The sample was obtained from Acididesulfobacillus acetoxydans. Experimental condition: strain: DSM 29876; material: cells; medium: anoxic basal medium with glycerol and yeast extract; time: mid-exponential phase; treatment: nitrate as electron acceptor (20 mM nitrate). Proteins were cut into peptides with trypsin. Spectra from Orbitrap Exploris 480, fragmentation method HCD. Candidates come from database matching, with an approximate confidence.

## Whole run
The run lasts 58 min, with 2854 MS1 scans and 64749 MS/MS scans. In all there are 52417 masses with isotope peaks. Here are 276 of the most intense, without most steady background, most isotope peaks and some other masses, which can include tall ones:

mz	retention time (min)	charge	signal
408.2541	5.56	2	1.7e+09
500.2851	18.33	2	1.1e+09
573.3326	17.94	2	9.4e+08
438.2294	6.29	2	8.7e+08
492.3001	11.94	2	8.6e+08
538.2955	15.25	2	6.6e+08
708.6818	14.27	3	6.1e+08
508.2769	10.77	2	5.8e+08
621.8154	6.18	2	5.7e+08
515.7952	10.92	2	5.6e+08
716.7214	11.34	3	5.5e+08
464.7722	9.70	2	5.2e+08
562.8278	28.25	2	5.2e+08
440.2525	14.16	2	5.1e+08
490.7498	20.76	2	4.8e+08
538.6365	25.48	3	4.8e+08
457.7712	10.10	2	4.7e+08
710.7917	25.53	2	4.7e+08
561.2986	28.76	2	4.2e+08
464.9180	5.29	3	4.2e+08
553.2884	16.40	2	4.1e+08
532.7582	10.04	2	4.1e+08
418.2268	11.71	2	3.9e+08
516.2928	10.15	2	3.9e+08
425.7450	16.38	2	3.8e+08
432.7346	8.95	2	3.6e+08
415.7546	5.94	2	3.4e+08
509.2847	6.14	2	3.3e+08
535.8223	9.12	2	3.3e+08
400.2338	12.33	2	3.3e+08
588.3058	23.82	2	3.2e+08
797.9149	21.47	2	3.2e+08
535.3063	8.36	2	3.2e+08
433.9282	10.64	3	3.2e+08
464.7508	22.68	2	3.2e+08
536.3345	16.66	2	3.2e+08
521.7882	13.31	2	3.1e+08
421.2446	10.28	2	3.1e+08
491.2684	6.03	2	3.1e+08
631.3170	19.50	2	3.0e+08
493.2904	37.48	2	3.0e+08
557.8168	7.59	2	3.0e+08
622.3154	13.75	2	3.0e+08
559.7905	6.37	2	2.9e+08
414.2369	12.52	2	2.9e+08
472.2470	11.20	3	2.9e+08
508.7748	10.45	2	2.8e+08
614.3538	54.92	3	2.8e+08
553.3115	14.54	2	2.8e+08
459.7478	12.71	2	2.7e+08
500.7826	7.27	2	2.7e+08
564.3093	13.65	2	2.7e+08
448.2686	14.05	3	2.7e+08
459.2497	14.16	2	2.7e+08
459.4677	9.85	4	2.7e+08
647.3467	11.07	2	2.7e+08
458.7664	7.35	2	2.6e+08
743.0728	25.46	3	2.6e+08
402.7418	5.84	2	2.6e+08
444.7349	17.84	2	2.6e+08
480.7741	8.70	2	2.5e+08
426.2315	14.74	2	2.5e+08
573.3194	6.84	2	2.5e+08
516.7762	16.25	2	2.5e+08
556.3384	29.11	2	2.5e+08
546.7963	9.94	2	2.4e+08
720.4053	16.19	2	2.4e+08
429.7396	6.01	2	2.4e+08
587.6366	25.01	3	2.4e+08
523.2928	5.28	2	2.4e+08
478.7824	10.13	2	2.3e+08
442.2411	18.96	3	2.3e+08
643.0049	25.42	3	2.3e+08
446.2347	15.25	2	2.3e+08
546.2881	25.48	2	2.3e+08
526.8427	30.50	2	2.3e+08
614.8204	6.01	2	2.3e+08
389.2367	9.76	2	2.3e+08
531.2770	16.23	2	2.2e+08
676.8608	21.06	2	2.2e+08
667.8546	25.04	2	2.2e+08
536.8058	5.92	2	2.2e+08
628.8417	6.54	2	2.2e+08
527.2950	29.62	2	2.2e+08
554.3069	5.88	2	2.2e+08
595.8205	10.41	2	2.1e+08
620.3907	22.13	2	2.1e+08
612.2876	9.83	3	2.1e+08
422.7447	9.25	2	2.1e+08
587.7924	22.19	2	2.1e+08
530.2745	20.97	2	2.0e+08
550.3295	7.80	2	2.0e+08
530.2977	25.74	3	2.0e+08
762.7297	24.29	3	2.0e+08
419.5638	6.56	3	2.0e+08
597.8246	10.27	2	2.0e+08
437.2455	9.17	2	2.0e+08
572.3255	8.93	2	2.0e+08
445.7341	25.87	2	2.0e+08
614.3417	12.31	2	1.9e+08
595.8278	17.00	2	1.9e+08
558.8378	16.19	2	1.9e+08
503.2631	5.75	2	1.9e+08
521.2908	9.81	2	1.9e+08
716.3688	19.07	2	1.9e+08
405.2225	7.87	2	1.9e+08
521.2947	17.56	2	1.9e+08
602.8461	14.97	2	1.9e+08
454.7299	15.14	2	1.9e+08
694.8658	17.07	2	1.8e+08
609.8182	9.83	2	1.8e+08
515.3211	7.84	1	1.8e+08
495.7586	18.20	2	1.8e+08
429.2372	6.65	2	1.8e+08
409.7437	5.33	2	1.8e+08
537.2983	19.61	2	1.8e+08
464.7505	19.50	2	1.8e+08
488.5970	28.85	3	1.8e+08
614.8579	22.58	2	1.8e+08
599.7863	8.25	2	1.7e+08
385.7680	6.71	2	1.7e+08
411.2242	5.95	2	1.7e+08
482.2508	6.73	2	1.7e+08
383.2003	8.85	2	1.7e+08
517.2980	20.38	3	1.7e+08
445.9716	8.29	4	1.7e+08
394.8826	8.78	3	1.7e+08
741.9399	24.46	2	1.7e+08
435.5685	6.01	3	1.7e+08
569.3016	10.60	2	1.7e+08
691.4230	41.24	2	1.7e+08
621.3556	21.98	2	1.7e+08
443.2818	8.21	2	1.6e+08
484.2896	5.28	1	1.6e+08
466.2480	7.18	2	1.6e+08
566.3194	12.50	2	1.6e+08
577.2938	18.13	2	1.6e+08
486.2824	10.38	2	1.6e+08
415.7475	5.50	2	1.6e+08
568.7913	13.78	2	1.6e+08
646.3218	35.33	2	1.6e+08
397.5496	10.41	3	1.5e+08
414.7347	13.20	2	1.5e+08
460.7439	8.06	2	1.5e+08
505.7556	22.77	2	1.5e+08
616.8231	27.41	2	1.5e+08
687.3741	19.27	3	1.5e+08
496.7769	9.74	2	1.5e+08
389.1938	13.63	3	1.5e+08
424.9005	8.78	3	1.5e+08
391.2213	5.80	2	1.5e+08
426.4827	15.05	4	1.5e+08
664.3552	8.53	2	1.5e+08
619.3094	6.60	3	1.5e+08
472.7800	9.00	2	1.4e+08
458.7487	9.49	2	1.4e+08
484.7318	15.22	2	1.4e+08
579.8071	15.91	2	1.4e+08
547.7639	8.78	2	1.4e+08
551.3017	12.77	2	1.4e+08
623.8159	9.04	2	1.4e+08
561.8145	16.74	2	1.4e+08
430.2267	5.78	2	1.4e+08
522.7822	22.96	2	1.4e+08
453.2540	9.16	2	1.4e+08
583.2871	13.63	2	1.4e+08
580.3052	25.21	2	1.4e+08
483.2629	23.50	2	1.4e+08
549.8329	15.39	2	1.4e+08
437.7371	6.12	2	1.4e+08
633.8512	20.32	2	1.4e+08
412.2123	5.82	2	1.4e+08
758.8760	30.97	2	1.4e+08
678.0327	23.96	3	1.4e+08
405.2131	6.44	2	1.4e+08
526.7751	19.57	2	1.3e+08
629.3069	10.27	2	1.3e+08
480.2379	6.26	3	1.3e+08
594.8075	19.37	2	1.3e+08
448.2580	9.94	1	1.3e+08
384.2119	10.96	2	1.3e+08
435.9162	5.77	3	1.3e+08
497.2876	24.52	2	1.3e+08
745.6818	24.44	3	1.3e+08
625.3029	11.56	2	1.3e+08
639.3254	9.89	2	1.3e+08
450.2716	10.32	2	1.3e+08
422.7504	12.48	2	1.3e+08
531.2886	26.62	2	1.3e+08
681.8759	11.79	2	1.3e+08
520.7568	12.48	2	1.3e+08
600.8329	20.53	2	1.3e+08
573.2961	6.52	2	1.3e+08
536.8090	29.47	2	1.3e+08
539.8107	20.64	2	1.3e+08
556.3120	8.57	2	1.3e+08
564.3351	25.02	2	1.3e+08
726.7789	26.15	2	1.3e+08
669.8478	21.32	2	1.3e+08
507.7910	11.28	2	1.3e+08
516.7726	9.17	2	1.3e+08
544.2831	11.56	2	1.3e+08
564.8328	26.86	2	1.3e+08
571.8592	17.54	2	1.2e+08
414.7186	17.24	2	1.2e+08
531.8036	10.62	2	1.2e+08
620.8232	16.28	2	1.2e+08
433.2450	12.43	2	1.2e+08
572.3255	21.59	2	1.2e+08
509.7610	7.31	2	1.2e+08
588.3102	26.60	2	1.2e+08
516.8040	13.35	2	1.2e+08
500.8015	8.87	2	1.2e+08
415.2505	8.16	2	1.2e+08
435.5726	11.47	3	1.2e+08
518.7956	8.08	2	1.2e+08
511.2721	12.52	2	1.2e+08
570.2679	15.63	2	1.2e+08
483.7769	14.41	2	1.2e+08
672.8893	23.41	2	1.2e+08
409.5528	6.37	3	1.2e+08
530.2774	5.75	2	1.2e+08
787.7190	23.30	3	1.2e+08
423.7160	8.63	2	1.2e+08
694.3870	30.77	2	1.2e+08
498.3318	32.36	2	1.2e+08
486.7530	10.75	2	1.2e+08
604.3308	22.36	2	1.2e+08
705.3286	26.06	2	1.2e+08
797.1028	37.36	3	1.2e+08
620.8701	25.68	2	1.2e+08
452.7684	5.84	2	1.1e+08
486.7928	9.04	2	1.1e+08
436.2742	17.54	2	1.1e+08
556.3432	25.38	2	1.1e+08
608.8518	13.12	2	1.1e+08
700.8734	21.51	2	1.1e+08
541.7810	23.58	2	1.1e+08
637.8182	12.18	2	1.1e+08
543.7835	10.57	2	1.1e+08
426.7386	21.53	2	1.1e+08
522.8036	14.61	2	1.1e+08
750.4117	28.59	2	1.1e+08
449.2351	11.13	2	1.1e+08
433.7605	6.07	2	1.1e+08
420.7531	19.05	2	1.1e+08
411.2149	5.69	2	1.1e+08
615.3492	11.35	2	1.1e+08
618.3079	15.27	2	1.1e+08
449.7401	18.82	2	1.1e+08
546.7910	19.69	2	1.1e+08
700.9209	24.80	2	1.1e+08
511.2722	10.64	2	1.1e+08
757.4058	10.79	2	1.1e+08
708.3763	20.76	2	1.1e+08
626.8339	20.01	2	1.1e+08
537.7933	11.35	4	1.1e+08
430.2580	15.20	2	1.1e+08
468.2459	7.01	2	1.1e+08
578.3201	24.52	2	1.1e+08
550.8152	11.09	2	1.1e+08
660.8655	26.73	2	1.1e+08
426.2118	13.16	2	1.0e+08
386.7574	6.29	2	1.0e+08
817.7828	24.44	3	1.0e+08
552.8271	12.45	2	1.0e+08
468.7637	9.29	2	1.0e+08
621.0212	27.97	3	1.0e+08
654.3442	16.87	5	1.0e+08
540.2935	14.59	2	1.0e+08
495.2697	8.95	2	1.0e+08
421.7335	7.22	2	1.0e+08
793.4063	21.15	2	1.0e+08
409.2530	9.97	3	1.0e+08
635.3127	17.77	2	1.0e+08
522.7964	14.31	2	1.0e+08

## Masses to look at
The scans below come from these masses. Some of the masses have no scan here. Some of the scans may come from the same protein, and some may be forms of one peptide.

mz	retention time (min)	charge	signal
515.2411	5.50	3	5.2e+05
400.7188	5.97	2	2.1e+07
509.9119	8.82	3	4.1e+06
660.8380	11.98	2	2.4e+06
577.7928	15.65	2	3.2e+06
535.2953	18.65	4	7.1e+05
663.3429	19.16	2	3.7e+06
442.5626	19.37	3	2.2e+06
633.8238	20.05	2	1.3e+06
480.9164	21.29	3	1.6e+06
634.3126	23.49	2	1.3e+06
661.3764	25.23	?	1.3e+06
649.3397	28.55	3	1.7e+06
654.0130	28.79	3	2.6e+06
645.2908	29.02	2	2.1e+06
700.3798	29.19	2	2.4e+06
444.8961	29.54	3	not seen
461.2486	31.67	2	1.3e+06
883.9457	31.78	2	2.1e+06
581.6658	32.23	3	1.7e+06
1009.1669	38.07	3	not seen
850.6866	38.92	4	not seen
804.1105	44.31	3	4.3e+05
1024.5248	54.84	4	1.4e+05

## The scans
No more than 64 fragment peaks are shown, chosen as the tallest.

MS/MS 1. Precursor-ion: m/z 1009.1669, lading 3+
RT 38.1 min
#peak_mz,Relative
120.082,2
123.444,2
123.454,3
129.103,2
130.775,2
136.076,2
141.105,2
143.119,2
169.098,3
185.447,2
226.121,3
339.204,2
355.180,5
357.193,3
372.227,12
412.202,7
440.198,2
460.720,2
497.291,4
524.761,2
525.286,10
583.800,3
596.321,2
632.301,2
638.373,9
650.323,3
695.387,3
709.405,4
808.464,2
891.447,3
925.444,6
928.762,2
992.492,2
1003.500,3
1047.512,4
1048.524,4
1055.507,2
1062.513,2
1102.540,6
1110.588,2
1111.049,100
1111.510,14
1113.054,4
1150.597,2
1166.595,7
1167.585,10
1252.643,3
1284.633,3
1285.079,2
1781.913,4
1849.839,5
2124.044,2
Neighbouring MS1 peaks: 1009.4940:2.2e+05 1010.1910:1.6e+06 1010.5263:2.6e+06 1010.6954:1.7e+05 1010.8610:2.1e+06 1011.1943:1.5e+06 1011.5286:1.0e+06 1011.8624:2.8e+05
Explained peaks: none made
Peptide candidates: unknown

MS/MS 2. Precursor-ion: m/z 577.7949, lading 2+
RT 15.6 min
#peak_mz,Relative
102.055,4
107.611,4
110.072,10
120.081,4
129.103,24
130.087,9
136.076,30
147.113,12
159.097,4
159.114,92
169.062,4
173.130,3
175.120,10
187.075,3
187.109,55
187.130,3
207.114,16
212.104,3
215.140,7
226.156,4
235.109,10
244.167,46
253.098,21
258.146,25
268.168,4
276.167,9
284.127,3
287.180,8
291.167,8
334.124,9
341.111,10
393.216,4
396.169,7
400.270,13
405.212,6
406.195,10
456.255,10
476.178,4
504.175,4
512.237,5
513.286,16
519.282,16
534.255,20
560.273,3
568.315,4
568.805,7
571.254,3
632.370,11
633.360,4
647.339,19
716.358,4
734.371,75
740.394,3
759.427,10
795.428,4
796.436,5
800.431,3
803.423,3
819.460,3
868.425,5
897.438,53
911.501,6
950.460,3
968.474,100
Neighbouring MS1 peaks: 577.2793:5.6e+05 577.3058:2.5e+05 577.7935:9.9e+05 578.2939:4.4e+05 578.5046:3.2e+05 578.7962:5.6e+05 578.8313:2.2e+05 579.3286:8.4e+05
Explained peaks: 175.120 = y1, 276.167 = y2, 405.212 = y3, 534.255 = y4, 647.339 = y5, 734.371 = y6, 897.438 = y7, 968.474 = y8, 187.109 = b2, 258.146 = b3, 716.358 = y6-H2O, 950.460 = y8-H2O, 159.114 = a2, 207.114 = internal AY-CO, 235.109 = internal AY, 102.055 = immonium E, 136.076 = immonium Y
Peptide candidates:
1) SVAYSIEETR (0.99)

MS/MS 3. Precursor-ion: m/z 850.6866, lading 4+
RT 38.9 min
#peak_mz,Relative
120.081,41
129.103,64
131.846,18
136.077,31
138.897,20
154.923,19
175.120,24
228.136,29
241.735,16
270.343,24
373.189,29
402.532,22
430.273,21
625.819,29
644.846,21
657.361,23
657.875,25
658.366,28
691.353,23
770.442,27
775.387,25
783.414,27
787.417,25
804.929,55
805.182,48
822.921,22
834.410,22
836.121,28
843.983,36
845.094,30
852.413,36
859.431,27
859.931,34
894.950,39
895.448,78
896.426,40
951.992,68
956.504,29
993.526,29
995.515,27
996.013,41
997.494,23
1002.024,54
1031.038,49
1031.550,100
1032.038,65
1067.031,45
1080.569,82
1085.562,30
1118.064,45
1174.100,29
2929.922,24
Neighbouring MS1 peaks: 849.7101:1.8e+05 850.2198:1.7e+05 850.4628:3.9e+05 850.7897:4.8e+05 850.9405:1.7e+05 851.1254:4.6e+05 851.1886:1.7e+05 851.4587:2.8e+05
Explained peaks: 430.273 = y4, 859.431 = y15^2, 894.950 = y16^2, 1002.024 = y18^2, 1174.100 = y21^2, 834.410 = y23^3, 657.361 = b6, 770.442 = b7, 956.504 = b9, 129.103 = y1-H2O, 120.081 = immonium F, 859.931 = y15^2 isotope, 895.448 = y16^2 isotope
Peptide candidates:
1) IPFDIALEGPNTETIAAMEEAERISRDPSVK (0.90)

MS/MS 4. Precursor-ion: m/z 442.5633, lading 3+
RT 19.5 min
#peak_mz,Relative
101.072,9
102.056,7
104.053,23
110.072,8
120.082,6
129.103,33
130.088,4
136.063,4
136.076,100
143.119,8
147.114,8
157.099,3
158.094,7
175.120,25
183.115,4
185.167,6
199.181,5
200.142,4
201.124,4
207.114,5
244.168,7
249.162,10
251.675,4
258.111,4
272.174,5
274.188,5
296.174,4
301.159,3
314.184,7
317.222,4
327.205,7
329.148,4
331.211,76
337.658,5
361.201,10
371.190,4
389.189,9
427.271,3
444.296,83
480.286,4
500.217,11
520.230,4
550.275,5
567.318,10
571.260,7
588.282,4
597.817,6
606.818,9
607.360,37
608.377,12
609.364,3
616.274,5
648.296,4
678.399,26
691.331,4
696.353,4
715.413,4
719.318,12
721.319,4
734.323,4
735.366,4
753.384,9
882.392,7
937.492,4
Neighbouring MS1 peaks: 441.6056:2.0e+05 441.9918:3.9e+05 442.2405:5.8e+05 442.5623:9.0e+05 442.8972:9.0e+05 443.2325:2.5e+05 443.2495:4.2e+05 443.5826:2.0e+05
Explained peaks: 175.120 = y1, 274.188 = y2, 331.211 = y3, 444.296 = y4, 607.360 = y5, 678.399 = y6, 937.492 = y8, 597.817 = y10^2, 389.189 = b3, 520.230 = b4, 648.296 = b5, 719.318 = b6, 882.392 = b7, 158.094 = y1-NH3, 314.184 = y3-NH3, 427.271 = y4-NH3, 691.331 = a6, 129.103 = internal GV-CO, 157.099 = internal GV, 101.072 = immonium Q, 102.056 = immonium E, 104.053 = immonium M, 136.076 = immonium Y
Peptide candidates:
1) MKEMQAYIGVR (0.99)

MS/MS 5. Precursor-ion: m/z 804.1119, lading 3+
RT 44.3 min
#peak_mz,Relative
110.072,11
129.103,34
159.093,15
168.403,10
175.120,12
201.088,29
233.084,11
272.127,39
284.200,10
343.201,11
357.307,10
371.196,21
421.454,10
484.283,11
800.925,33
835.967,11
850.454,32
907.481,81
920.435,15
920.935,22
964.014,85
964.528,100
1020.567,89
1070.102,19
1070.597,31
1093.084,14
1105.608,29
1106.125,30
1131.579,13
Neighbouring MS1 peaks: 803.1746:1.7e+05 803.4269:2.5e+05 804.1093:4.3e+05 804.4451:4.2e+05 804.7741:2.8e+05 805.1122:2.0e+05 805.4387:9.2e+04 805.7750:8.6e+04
Explained peaks: 175.120 = y1, 800.925 = y14^2, 850.454 = y15^2, 907.481 = y16^2, 964.014 = y17^2, 1020.567 = y18^2, 1070.102 = y19^2, 1105.608 = y20^2, 201.088 = b2, 272.127 = b3, 371.196 = b4, 484.283 = b5, 343.201 = a4, 284.200 = internal AVL, 1070.597 = y19^2 isotope
Peptide candidates:
1) AEAVLLNVSLAEAEEEIRQGLR (0.90)

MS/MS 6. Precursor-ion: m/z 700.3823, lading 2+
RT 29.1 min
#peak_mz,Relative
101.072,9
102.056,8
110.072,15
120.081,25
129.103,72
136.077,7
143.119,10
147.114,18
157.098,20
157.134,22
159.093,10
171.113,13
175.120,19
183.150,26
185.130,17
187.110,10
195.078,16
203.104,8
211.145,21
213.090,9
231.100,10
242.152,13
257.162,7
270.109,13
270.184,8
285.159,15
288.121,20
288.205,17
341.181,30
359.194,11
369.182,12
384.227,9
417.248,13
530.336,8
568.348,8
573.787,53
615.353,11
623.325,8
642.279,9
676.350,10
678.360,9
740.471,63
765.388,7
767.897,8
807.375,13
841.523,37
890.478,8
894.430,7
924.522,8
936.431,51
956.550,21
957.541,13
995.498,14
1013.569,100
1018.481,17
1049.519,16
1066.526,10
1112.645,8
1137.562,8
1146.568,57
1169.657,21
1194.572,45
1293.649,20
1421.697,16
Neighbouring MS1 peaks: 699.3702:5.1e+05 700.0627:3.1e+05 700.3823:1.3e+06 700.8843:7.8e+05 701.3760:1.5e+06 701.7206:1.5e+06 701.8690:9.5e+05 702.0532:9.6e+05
Explained peaks: 175.120 = y1, 288.205 = y2, 417.248 = y3, 530.336 = y4, 740.471 = y6, 841.523 = y7, 956.550 = y8, 1013.569 = y9, 1112.645 = y10, 1169.657 = y11, 231.100 = b2, 288.121 = b3, 213.090 = b2-H2O, 270.109 = b3-H2O, 369.182 = b4-H2O, 642.279 = b7-H2O, 102.056 = a1, 203.104 = a2
Peptide candidates:
1) ETGVGDTPLLELR (0.99)
Probably mixed in: LAGGVAVIQVGAATETEMKEK, charge 3, m/z 701.38; its peaks: 147.114 = y1, 185.130 = b2, 242.152 = b3, 568.348 = b7, 765.388 = y6, 894.430 = y7, 1194.572 = y11, 1293.649 = y12, 1421.697 = y13

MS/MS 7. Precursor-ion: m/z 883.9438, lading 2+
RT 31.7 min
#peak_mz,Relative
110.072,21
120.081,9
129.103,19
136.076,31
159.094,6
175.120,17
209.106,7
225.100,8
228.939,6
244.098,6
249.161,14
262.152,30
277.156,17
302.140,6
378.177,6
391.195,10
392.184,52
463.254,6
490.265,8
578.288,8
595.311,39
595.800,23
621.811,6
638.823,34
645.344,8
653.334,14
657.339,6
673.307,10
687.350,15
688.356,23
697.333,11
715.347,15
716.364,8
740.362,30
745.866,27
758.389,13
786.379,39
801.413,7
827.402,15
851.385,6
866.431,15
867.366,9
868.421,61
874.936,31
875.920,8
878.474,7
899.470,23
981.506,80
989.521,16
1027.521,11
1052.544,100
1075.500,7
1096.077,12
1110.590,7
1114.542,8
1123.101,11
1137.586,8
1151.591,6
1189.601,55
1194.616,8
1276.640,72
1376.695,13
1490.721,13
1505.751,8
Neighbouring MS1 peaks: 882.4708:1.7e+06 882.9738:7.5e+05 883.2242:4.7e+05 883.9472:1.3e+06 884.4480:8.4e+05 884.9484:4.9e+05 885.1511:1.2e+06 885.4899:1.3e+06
Explained peaks: 175.120 = y1, 262.152 = y2, 391.195 = y3, 490.265 = y4, 653.334 = y5, 740.362 = y6, 868.421 = y7, 981.506 = y8, 1052.544 = y9, 1189.601 = y10, 595.311 = y10^2, 1276.640 = y11, 638.823 = y11^2, 688.356 = y12^2, 1490.721 = y13, 745.866 = y13^2, 827.402 = y14^2, 277.156 = b2, 392.184 = b3, 578.288 = b5, 715.347 = b6, 786.379 = b7, 899.470 = b8, 1027.521 = b9, 1376.695 = b12, 1505.751 = b13, 851.385 = y7-NH3, 697.333 = b6-H2O, 249.161 = a2, 687.350 = a6, 758.389 = a7, 874.936 = parent-H2O^2, 209.106 = internal HA, 225.100 = internal SH, 110.072 = immonium H, 136.076 = immonium Y
Peptide candidates:
1) LYDVSHAIQSYVESR (0.99)

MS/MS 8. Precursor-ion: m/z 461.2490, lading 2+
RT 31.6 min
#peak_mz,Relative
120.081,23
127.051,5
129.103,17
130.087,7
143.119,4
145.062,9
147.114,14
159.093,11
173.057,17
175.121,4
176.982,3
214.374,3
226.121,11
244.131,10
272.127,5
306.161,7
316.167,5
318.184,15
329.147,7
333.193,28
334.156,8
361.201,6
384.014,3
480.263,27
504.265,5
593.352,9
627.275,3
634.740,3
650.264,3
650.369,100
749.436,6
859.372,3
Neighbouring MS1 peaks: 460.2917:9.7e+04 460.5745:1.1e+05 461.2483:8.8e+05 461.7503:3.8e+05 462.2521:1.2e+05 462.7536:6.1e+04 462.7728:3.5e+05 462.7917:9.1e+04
Explained peaks: 147.114 = y1, 333.193 = y2, 480.263 = y3, 593.352 = y4, 650.369 = y5, 749.436 = y6, 173.057 = b2, 272.127 = b3, 329.147 = b4, 129.103 = y1-H2O, 130.087 = y1-NH3, 316.167 = y2-NH3, 145.062 = a2, 244.131 = a3, 306.161 = internal FW-CO, 318.184 = internal GIF, 334.156 = internal FW, 504.265 = internal GIFW, 120.081 = immonium F, 159.093 = immonium W
Peptide candidates:
1) DGVGIFWK (0.99)

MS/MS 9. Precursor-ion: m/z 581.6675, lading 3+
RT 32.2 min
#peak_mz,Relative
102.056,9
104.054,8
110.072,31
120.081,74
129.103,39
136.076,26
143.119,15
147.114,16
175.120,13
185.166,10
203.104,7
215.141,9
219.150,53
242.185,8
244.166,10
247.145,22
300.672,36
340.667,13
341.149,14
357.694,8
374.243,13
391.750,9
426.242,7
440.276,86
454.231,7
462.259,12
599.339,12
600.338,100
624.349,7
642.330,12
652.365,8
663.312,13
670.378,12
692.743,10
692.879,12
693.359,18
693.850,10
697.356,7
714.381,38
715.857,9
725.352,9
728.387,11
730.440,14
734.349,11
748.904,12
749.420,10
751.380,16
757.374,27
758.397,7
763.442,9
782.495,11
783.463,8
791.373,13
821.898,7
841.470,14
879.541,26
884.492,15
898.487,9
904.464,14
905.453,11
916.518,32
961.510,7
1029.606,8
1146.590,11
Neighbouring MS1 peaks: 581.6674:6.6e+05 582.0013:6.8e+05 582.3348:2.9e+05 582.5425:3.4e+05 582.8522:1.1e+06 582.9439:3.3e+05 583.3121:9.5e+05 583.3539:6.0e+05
Explained peaks: 147.114 = y1, 374.243 = y3, 600.338 = y5, 300.672 = y5^2, 714.381 = y6, 357.694 = y6^2, 884.492 = y8, 247.145 = b2, 916.518 = b8, 1029.606 = b9, 129.103 = y1-H2O, 242.185 = y2-H2O, 697.356 = y6-NH3, 219.150 = a2, 341.149 = internal NPE, 454.231 = internal LNPE, 102.056 = immonium E, 120.081 = immonium F
Peptide candidates:
1) FVLKELEGLNPENLK (0.99)

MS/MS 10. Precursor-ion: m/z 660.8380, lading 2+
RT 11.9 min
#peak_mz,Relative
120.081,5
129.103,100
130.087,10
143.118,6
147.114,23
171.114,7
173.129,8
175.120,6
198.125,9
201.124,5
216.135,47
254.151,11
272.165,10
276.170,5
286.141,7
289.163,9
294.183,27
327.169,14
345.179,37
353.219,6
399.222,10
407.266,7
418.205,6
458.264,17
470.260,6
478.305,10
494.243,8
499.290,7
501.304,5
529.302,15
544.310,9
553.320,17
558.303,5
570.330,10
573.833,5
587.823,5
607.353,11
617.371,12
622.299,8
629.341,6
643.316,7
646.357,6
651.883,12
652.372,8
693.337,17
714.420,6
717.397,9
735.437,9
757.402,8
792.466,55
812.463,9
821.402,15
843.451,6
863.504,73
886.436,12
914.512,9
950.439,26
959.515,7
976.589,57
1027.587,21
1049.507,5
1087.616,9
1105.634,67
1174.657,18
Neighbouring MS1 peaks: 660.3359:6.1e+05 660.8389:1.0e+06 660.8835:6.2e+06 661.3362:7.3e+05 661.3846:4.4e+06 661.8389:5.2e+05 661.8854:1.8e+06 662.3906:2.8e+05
Explained peaks: 175.120 = y1, 276.170 = y2, 494.243 = y4, 622.299 = y5, 693.337 = y6, 821.402 = y7, 950.439 = y8, 1049.507 = y9, 171.114 = b2, 272.165 = b3, 558.303 = y5-CH4SO, 629.341 = y6-CH4SO, 757.402 = y7-CH4SO, 254.151 = b3-H2O, 353.219 = b4-H2O, 143.118 = a2
Peptide candidates:
1) GLTVEQAQAM[Oxidation]TR (0.90)
Probably mixed in: SKELAGKEALFK, charge 2, m/z 660.88; its peaks: 147.114 = y1, 216.135 = b2, 294.183 = y2, 345.179 = b3, 407.266 = y3, 458.264 = b4, 478.305 = y4, 529.302 = b5, 714.420 = b7, 792.466 = y7, 863.504 = y8, 976.589 = y9, 1027.587 = b10, 1105.634 = y10, 1174.657 = b11

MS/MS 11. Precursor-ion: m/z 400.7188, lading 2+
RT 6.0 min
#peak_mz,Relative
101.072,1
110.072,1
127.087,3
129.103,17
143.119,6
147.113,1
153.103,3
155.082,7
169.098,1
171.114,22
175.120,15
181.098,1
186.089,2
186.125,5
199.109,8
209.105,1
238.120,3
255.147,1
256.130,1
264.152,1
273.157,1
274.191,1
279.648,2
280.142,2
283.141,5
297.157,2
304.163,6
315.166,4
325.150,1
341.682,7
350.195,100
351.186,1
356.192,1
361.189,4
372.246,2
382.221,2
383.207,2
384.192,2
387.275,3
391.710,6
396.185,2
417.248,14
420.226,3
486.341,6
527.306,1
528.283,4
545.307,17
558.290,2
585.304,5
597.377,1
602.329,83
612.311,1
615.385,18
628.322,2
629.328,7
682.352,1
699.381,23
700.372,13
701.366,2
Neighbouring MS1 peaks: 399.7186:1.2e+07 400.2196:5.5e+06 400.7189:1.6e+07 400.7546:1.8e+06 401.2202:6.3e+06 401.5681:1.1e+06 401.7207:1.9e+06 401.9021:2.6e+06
Explained peaks: 175.120 = y1, 304.163 = y2, 417.248 = y3, 545.307 = y4, 273.157 = y4^2, 602.329 = y5, 699.381 = y6, 350.195 = y6^2, 199.109 = b2, 256.130 = b3, 384.192 = b4, 528.283 = y4-NH3, 264.152 = y4-H2O^2, 585.304 = y5-NH3, 682.352 = y6-NH3, 341.682 = y6-NH3^2, 181.098 = b2-H2O, 238.120 = b3-H2O, 171.114 = a2, 356.192 = a4, 391.710 = parent-H2O^2, 127.087 = internal PG-CO, 155.082 = internal PG, 186.089 = internal GQ, 283.141 = internal PGQ, 101.072 = immonium Q
Peptide candidates:
1) TPGQIER (0.99)

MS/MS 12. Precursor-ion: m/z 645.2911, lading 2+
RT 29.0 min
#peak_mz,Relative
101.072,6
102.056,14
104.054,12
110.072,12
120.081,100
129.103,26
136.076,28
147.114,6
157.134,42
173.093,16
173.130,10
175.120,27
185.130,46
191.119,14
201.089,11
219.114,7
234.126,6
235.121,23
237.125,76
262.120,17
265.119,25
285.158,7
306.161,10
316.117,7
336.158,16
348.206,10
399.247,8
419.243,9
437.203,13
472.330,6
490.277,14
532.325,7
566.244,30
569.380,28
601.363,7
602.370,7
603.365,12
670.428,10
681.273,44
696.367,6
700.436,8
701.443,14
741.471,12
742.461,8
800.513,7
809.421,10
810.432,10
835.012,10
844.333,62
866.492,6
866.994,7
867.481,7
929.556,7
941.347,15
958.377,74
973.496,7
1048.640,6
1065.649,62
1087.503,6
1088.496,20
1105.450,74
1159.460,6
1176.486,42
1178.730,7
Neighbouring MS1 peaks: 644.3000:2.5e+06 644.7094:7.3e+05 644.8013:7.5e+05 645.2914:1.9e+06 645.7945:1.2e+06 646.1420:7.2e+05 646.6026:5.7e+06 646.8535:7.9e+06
Explained peaks: 175.120 = y1, 306.161 = y2, 437.203 = y3, 566.244 = y4, 681.273 = y5, 844.333 = y6, 958.377 = y7, 1105.450 = y8, 1176.486 = y9, 185.130 = b2, 941.347 = y7-NH3, 1159.460 = y9-NH3, 157.134 = a2, 191.119 = internal AF-CO, 219.114 = internal AF, 234.126 = internal FN-CO, 262.120 = internal FN, 102.056 = immonium E, 104.054 = immonium M, 120.081 = immonium F, 136.076 = immonium Y
Peptide candidates:
1) IAFNYDEMMR (0.99)
Probably mixed in: TYAIAPHIPAGVATPAILR, charge 3, m/z 644.71; its peaks: 265.119 = b2, 336.158 = b3, 472.330 = y4, 569.380 = y5, 670.428 = y6, 867.481 = b8, 1065.649 = y11, 1178.730 = y12

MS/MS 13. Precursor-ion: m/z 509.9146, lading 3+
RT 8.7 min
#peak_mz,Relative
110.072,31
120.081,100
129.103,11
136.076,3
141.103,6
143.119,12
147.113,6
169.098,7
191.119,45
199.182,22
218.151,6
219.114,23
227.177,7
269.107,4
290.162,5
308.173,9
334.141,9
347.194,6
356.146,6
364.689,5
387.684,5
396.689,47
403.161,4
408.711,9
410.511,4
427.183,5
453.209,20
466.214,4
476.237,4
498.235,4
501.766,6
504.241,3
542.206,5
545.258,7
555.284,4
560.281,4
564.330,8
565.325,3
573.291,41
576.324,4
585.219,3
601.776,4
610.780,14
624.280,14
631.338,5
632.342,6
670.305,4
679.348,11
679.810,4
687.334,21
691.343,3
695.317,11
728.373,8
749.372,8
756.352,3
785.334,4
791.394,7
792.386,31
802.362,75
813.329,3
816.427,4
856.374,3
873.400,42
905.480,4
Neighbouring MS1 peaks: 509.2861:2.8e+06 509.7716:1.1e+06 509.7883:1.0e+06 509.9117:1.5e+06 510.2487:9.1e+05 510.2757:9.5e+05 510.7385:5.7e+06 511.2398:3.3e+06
Explained peaks: 147.113 = y1, 564.330 = y4, 679.348 = y5, 408.711 = y6^2, 545.258 = y9^2, 610.780 = y10^2, 453.209 = y11^3, 308.173 = b3, 129.103 = y1-H2O, 601.776 = y10-H2O^2, 670.305 = y11-H2O^2, 290.162 = b3-H2O, 143.119 = a2, 504.241 = parent-NH3^3, 110.072 = immonium H, 120.081 = immonium F
Peptide candidates:
1) GLHMASDHDFNRK (0.99)
Probably mixed in: FADNPEEAK, charge 2, m/z 510.74; its peaks: 218.151 = y2, 219.114 = b2, 334.141 = b3, 347.194 = y3, 476.237 = y4, 573.291 = y5, 687.334 = y6, 802.362 = y7, 873.400 = y8

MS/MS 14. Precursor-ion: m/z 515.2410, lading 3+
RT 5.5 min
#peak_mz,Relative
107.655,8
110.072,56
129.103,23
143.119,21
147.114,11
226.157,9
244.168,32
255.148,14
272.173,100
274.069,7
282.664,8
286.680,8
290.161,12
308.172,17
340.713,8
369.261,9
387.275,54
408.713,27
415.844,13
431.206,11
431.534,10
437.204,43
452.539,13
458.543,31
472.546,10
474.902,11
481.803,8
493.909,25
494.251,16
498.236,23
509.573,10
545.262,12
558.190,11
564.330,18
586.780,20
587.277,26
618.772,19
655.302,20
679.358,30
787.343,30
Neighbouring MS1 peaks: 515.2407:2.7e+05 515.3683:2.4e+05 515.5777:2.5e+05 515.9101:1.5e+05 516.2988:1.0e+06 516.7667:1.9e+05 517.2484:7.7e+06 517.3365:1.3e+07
Compared with scan 13, this peptide measures about 15.98 Da heavier. Recurring here: that scan's b3, y1, y4, y5, y6^2 and y9^2. Moved by the same mass, divided by the ion's charge: scan 13's y10^2 to 618.772, y11^3 to 458.543.
Explained peaks: 147.114 = y1, 564.330 = y4, 282.664 = y4^2, 679.358 = y5, 408.713 = y6^2, 545.262 = y9^2, 618.772 = y10^2, 458.543 = y11^3, 308.172 = b3, 129.103 = y1-H2O, 586.780 = y10-CH4SO^2, 290.161 = b3-H2O, 437.204 = b4-H2O, 143.119 = a2, 493.909 = parent-CH4SO^3, 509.573 = parent-NH3^3, 110.072 = immonium H, 587.277 = y10-CH4SO^2 isotope
Peptide candidates:
1) GLHM[Oxidation]ASDHDFNRK (0.99)

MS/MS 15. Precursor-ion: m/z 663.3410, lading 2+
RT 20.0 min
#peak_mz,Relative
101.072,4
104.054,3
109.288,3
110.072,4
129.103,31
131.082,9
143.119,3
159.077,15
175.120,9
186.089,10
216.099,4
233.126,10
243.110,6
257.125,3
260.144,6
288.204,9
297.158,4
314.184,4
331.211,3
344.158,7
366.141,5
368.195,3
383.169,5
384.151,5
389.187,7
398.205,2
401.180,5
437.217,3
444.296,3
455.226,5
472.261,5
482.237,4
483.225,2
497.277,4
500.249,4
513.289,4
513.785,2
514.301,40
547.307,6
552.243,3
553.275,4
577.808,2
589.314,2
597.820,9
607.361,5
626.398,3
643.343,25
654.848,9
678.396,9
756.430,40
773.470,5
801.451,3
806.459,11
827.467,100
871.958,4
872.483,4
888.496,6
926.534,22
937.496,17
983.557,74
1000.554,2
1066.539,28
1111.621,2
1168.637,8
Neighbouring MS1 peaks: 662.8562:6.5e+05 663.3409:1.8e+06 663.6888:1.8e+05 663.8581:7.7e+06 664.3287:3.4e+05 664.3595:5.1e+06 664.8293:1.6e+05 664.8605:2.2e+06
The same neutral mass as scan 4, in a different charge state. The peaks in common include that scan's b3, y1, y3, y4, y5, y6, y8 and y10^2.
Explained peaks: 175.120 = y1, 331.211 = y3, 444.296 = y4, 607.361 = y5, 678.396 = y6, 806.459 = y7, 937.496 = y8, 1066.539 = y9, 597.820 = y10^2, 260.144 = b2, 389.187 = b3, 314.184 = y3-NH3, 589.314 = y10-NH3^2, 101.072 = immonium Q, 104.054 = immonium M
Peptide candidates:
1) MKEMQAYIGVR (0.99)
Probably mixed in: AVEHDFAALPVR, charge 2, m/z 662.86; its peaks: 437.217 = b4, 552.243 = b5, 626.398 = y6, 773.470 = y7, 888.496 = y8

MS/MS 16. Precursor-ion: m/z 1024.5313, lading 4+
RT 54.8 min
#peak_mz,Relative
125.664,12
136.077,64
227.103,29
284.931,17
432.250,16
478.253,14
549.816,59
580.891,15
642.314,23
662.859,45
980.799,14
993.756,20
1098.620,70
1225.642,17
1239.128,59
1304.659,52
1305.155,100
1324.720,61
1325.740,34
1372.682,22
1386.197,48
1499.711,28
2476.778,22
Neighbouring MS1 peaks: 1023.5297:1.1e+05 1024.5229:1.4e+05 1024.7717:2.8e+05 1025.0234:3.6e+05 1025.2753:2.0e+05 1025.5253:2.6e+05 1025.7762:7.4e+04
Explained peaks: 432.250 = y4, 1098.620 = y10, 549.816 = y10^2, 1324.720 = y12, 662.859 = y12^2, 478.253 = b9^2, 642.314 = b13^2, 1239.128 = b24^2, 1304.659 = b25^2, 1386.197 = b26^2, 227.103 = internal PE, 136.077 = immonium Y, 1305.155 = b25^2 isotope
Peptide candidates:
1) DLERDAALAAEAGVALLFHPSAEEMYPEPNLTQIEVGK (0.60)

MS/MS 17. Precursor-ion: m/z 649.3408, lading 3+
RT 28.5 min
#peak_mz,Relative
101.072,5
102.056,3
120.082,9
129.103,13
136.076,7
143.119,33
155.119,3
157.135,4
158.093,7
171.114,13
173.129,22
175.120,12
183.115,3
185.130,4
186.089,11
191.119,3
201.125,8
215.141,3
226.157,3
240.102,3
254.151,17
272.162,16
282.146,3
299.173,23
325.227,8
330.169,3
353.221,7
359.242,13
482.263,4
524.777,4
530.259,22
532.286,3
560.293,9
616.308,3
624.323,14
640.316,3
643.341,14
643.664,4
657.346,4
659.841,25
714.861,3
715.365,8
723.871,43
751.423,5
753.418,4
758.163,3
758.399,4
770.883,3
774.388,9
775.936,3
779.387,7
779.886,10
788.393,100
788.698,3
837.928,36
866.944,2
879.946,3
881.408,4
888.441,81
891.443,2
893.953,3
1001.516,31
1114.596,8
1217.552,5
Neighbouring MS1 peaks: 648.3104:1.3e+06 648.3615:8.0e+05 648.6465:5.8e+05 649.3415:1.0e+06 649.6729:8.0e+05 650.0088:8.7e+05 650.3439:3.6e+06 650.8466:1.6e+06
Relative to scan 10, this peptide measures about 625.34 Da heavier. The peaks in common include that scan's b2, b3 and y1.
Explained peaks: 175.120 = y1, 359.242 = y3, 524.777 = y8^2, 560.293 = y9^2, 624.323 = y10^2, 659.841 = y11^2, 723.871 = y12^2, 788.393 = y13^2, 837.928 = y14^2, 171.114 = b2, 272.162 = b3, 158.093 = y1-NH3, 714.861 = y12-H2O^2, 715.365 = y12-NH3^2, 779.387 = y13-H2O^2, 779.886 = y13-NH3^2, 879.946 = y15-NH3^2, 254.151 = b3-H2O, 353.221 = b4-H2O, 482.263 = b5-H2O, 143.119 = a2, 643.341 = parent-H2O^3, 643.664 = parent-NH3^3, 157.135 = internal LA-CO, 173.129 = internal TV-CO, 183.115 = internal TV-H2O, 185.130 = internal LA, 201.125 = internal TV, 215.141 = internal LT, 330.169 = internal TVE, 101.072 = immonium Q, 102.056 = immonium E
Peptide candidates:
1) GLTVEQAQAMTRWDLAR (0.99)

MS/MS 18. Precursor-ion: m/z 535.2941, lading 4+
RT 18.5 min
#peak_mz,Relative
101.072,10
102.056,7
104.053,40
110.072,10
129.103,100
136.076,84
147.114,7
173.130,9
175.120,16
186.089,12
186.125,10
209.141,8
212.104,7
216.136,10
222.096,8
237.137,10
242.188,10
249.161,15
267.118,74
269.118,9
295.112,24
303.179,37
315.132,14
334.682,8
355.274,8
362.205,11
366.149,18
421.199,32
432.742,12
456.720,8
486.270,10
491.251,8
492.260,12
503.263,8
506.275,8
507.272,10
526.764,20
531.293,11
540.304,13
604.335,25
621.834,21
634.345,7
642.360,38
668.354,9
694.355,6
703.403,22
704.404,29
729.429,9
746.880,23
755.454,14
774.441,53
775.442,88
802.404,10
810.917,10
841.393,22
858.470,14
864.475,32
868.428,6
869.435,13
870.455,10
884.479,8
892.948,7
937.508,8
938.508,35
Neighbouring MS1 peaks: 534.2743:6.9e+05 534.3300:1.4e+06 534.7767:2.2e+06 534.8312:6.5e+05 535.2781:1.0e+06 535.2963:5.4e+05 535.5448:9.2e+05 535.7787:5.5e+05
Explained peaks: 175.120 = y1, 303.179 = y2, 531.293 = y4, 668.354 = y5, 334.682 = y5^2, 864.475 = y7, 432.742 = y7^2, 540.304 = y9^2, 621.834 = y10^2, 746.880 = y12^2, 810.917 = y13^2, 242.188 = b2, 355.274 = b3, 802.404 = y13-NH3^2, 101.072 = immonium Q, 110.072 = immonium H, 136.076 = immonium Y
Peptide candidates:
1) LKIYQSYYSKPVHLDQR (0.99)
Probably mixed in: MYAVIETGGK, charge 2, m/z 534.77; its peaks: 147.114 = y1, 295.112 = b2, 362.205 = y4, 366.149 = b3, 491.251 = y5, 604.335 = y6, 703.403 = y7, 774.441 = y8, 937.508 = y9

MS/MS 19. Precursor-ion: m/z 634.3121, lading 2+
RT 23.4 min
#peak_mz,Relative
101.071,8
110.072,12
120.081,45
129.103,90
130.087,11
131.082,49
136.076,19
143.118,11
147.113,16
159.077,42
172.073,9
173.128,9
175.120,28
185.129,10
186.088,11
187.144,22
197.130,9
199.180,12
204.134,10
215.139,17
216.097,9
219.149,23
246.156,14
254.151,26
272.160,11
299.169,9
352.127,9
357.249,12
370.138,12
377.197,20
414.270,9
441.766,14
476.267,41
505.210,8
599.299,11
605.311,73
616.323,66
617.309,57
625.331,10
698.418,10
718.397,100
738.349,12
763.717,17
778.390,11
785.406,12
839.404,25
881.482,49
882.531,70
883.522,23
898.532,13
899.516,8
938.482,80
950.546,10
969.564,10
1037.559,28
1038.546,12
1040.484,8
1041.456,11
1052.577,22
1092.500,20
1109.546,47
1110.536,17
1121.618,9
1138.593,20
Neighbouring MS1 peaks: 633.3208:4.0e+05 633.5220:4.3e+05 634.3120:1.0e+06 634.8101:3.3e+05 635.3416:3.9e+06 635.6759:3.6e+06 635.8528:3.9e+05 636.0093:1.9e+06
Explained peaks: 175.120 = y1, 246.156 = y2, 377.197 = y3, 476.267 = y4, 605.311 = y5, 718.397 = y6, 938.482 = y8, 1109.546 = y10, 159.077 = b2, 216.097 = b3, 370.138 = b5-NH3, 131.082 = a2, 136.076 = immonium Y
Peptide candidates:
1) SAGNGYLEVMAR (0.99)

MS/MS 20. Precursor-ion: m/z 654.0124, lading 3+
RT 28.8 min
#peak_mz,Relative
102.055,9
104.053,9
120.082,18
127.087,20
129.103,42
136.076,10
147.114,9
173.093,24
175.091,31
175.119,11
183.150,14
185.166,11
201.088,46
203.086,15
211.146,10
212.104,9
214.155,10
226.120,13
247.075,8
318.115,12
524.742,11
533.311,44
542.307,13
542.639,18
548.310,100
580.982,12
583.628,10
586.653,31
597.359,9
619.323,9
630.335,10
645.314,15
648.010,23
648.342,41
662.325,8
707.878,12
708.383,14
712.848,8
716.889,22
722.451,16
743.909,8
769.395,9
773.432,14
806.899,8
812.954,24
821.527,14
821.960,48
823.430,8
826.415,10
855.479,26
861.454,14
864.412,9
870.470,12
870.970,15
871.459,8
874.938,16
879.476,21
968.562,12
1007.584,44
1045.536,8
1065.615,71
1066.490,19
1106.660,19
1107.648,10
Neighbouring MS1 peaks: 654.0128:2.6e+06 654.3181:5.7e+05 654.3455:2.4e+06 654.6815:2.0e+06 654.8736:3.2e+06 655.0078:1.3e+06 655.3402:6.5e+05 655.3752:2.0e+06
Explained peaks: 175.119 = y1, 716.889 = y11^2, 773.432 = y12^2, 821.960 = y13^2, 548.310 = y13^3, 879.476 = y14^2, 586.653 = y14^3, 630.335 = y15^3, 203.086 = b2, 318.115 = b3, 1045.536 = y8-NH3, 707.878 = y11-H2O^2, 708.383 = y11-NH3^2, 812.954 = y13-H2O^2, 870.470 = y14-H2O^2, 870.970 = y14-NH3^2, 175.091 = a2, 648.010 = parent-H2O^3, 648.342 = parent-NH3^3, 102.055 = immonium E, 104.053 = immonium M
Peptide candidates:
1) AMDPLKELMERTDRVR (0.90)

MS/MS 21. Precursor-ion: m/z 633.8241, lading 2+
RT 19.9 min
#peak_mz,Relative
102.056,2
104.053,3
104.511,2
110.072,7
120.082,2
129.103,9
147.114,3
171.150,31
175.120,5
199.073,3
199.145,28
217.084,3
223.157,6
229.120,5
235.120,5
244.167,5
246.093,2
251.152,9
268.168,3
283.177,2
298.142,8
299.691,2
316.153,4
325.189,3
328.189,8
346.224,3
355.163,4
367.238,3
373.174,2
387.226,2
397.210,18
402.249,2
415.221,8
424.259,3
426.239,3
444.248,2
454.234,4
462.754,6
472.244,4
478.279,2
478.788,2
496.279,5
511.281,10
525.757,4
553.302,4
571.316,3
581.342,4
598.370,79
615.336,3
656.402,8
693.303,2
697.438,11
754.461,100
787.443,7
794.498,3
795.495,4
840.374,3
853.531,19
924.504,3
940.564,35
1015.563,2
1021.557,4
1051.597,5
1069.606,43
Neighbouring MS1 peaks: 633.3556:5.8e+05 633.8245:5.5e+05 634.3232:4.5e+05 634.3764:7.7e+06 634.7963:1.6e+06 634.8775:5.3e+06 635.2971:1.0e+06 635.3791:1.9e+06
Explained peaks: 147.114 = y1, 656.402 = y6, 787.443 = y7, 924.504 = y8, 462.754 = y8^2, 1021.557 = y9, 511.281 = y9^2, 246.093 = b2, 129.103 = y1-H2O, 102.056 = immonium E, 104.053 = immonium M, 110.072 = immonium H
Peptide candidates:
1) MNPHMPLEGLK (0.90)
Probably mixed in: VVESVGVPVQVR, charge 2, m/z 634.38; its peaks: 175.120 = y1, 199.145 = b2, 328.189 = b3, 402.249 = y3, 415.221 = b4, 571.316 = b6, 598.370 = y5, 697.438 = y6, 754.461 = y7, 853.531 = y8, 940.564 = y9, 1069.606 = y10

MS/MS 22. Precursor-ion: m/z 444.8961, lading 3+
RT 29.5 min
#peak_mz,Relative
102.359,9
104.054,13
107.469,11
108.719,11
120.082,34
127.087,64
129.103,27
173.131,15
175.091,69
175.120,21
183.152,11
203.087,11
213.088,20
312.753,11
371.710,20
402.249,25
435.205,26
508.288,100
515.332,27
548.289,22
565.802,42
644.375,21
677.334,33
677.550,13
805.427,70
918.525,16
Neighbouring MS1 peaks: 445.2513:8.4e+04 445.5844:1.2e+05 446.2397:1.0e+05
Against scan 20, this peptide measures about 627.35 Da lighter. The peaks in common include scan 20's b2 and y1. Moved by the same mass, divided by the ion's charge: scan 20's y13^2 to 508.288 (y8^2 here), y14^2 to 565.802 (y9^2 here).
Explained peaks: 175.120 = y1, 435.205 = y3, 548.289 = y4, 677.334 = y5, 805.427 = y6, 508.288 = y8^2, 565.802 = y9^2, 203.087 = b2, 175.091 = a2, 213.088 = internal DP, 104.054 = immonium M
Peptide candidates:
1) AMDPLKELMER (0.99)

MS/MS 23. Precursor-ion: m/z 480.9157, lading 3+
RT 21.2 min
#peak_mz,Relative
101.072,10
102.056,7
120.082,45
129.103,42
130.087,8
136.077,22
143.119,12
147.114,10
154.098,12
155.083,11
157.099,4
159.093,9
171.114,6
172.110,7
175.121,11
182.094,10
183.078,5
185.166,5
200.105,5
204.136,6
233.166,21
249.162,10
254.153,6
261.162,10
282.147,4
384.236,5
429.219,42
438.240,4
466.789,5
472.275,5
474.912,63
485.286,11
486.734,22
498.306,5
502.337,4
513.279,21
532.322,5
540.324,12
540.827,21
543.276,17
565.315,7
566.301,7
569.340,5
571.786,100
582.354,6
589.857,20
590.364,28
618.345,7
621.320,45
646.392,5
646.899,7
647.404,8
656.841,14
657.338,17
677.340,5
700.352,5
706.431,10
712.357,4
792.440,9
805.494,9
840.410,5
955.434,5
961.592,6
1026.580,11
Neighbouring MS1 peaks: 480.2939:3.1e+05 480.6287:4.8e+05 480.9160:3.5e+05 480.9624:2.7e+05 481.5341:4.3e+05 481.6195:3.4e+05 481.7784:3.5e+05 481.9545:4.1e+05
Explained peaks: 175.121 = y1, 429.219 = y6^2, 486.734 = y7^2, 543.276 = y8^2, 571.786 = y9^2, 621.320 = y10^2, 656.841 = y11^2, 200.105 = b2, 677.340 = y5-NH3, 840.410 = y6-NH3, 955.434 = y7-NH3, 182.094 = b2-H2O, 183.078 = b2-NH3, 282.147 = b3-NH3, 566.301 = b6-H2O, 101.072 = a1, 172.110 = a2, 474.912 = parent-H2O^3, 129.103 = internal VG-CO, 143.119 = internal AV-CO, 157.099 = internal VG, 171.114 = internal AV, 102.056 = immonium E, 120.082 = immonium F, 136.077 = immonium Y, 657.338 = y11^2 isotope
Peptide candidates:
1) QAVGIDYSRFER (0.99)

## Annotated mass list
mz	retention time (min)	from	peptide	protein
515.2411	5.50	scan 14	GLHM[Oxidation]ASDHDFNRK	Threonine synthase (A0A8S0XAP4)
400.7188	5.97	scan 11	TPGQIER	map
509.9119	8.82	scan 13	GLHMASDHDFNRK	Threonine synthase (A0A8S0XAP4)
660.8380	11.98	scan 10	GLTVEQAQAM[Oxidation]TR	Peptidase M29 aminopeptidase II (A0A8S0W925)
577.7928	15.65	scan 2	SVAYSIEETR	Threonine synthase (A0A8S0XAP4)
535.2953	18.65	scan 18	LKIYQSYYSKPVHLDQR	Peptidase M29 aminopeptidase II (A0A8S0W925)
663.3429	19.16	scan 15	MKEMQAYIGVR	Peptidase M29 aminopeptidase II (A0A8S0W925)
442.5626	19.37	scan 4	MKEMQAYIGVR	Peptidase M29 aminopeptidase II (A0A8S0W925)
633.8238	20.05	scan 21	MNPHMPLEGLK	CaiB/baiF CoA-transferase protein C7orf10 homolog (A0A8S0WFQ5)
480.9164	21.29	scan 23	QAVGIDYSRFER	Threonine synthase (A0A8S0XAP4)
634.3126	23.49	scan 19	SAGNGYLEVMAR	Threonine synthase (A0A8S0XAP4)
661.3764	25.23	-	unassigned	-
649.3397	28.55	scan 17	GLTVEQAQAMTRWDLAR	Peptidase M29 aminopeptidase II (A0A8S0W925)
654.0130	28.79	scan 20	AMDPLKELMERTDRVR	Peptidase M29 aminopeptidase II (A0A8S0W925)
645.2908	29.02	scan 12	IAFNYDEMMR	Threonine synthase (A0A8S0XAP4)
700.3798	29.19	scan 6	ETGVGDTPLLELR	Threonine synthase (A0A8S0XAP4)
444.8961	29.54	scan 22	AMDPLKELMER	Peptidase M29 aminopeptidase II (A0A8S0W925)
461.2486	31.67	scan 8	DGVGIFWK	CaiB/baiF CoA-transferase protein C7orf10 homolog (A0A8S0WFQ5)
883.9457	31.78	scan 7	LYDVSHAIQSYVESR	map
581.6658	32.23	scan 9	FVLKELEGLNPENLK	Peptidase M29 aminopeptidase II (A0A8S0W925)
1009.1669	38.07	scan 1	unassigned	-
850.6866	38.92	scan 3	IPFDIALEGPNTETIAAMEEAERISRDPSVK	RelB antitoxin (A0A8S0XUL9)
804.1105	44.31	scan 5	AEAVLLNVSLAEAEEEIRQGLR	panC
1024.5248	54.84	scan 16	DLERDAALAAEAGVALLFHPSAEEMYPEPNLTQIEVGK (uncertain)	panC, if the peptide is right

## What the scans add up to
- Scans 2, 6, 12, 13, 14, 19 and 23: 6 peptides of Threonine synthase (DEACI_0848, A0A8S0XAP4). These scans cover residues 2-13, 20-31, 34-53, 58-70 and 268-280 of its 472 residues.
- Scans 4, 9, 10, 15, 17, 18, 20 and 22: 7 peptides of Peptidase M29 aminopeptidase II (DEACI_1959, A0A8S0W925). These scans cover residues 68-95, 111-127, 172-187 and 357-371 of its 372 residues.
- Scans 7 and 11: 2 peptides of Methionine aminopeptidase (map, A0A8S0VVW3). These scans cover residues 6-12 and 143-157 of its 248 residues.
- Scans 8 and 21: 2 peptides of CaiB/baiF CoA-transferase protein C7orf10 homolog (DEACI_1916, A0A8S0WFQ5). These scans cover residues 1-11 and 55-62 of its 400 residues.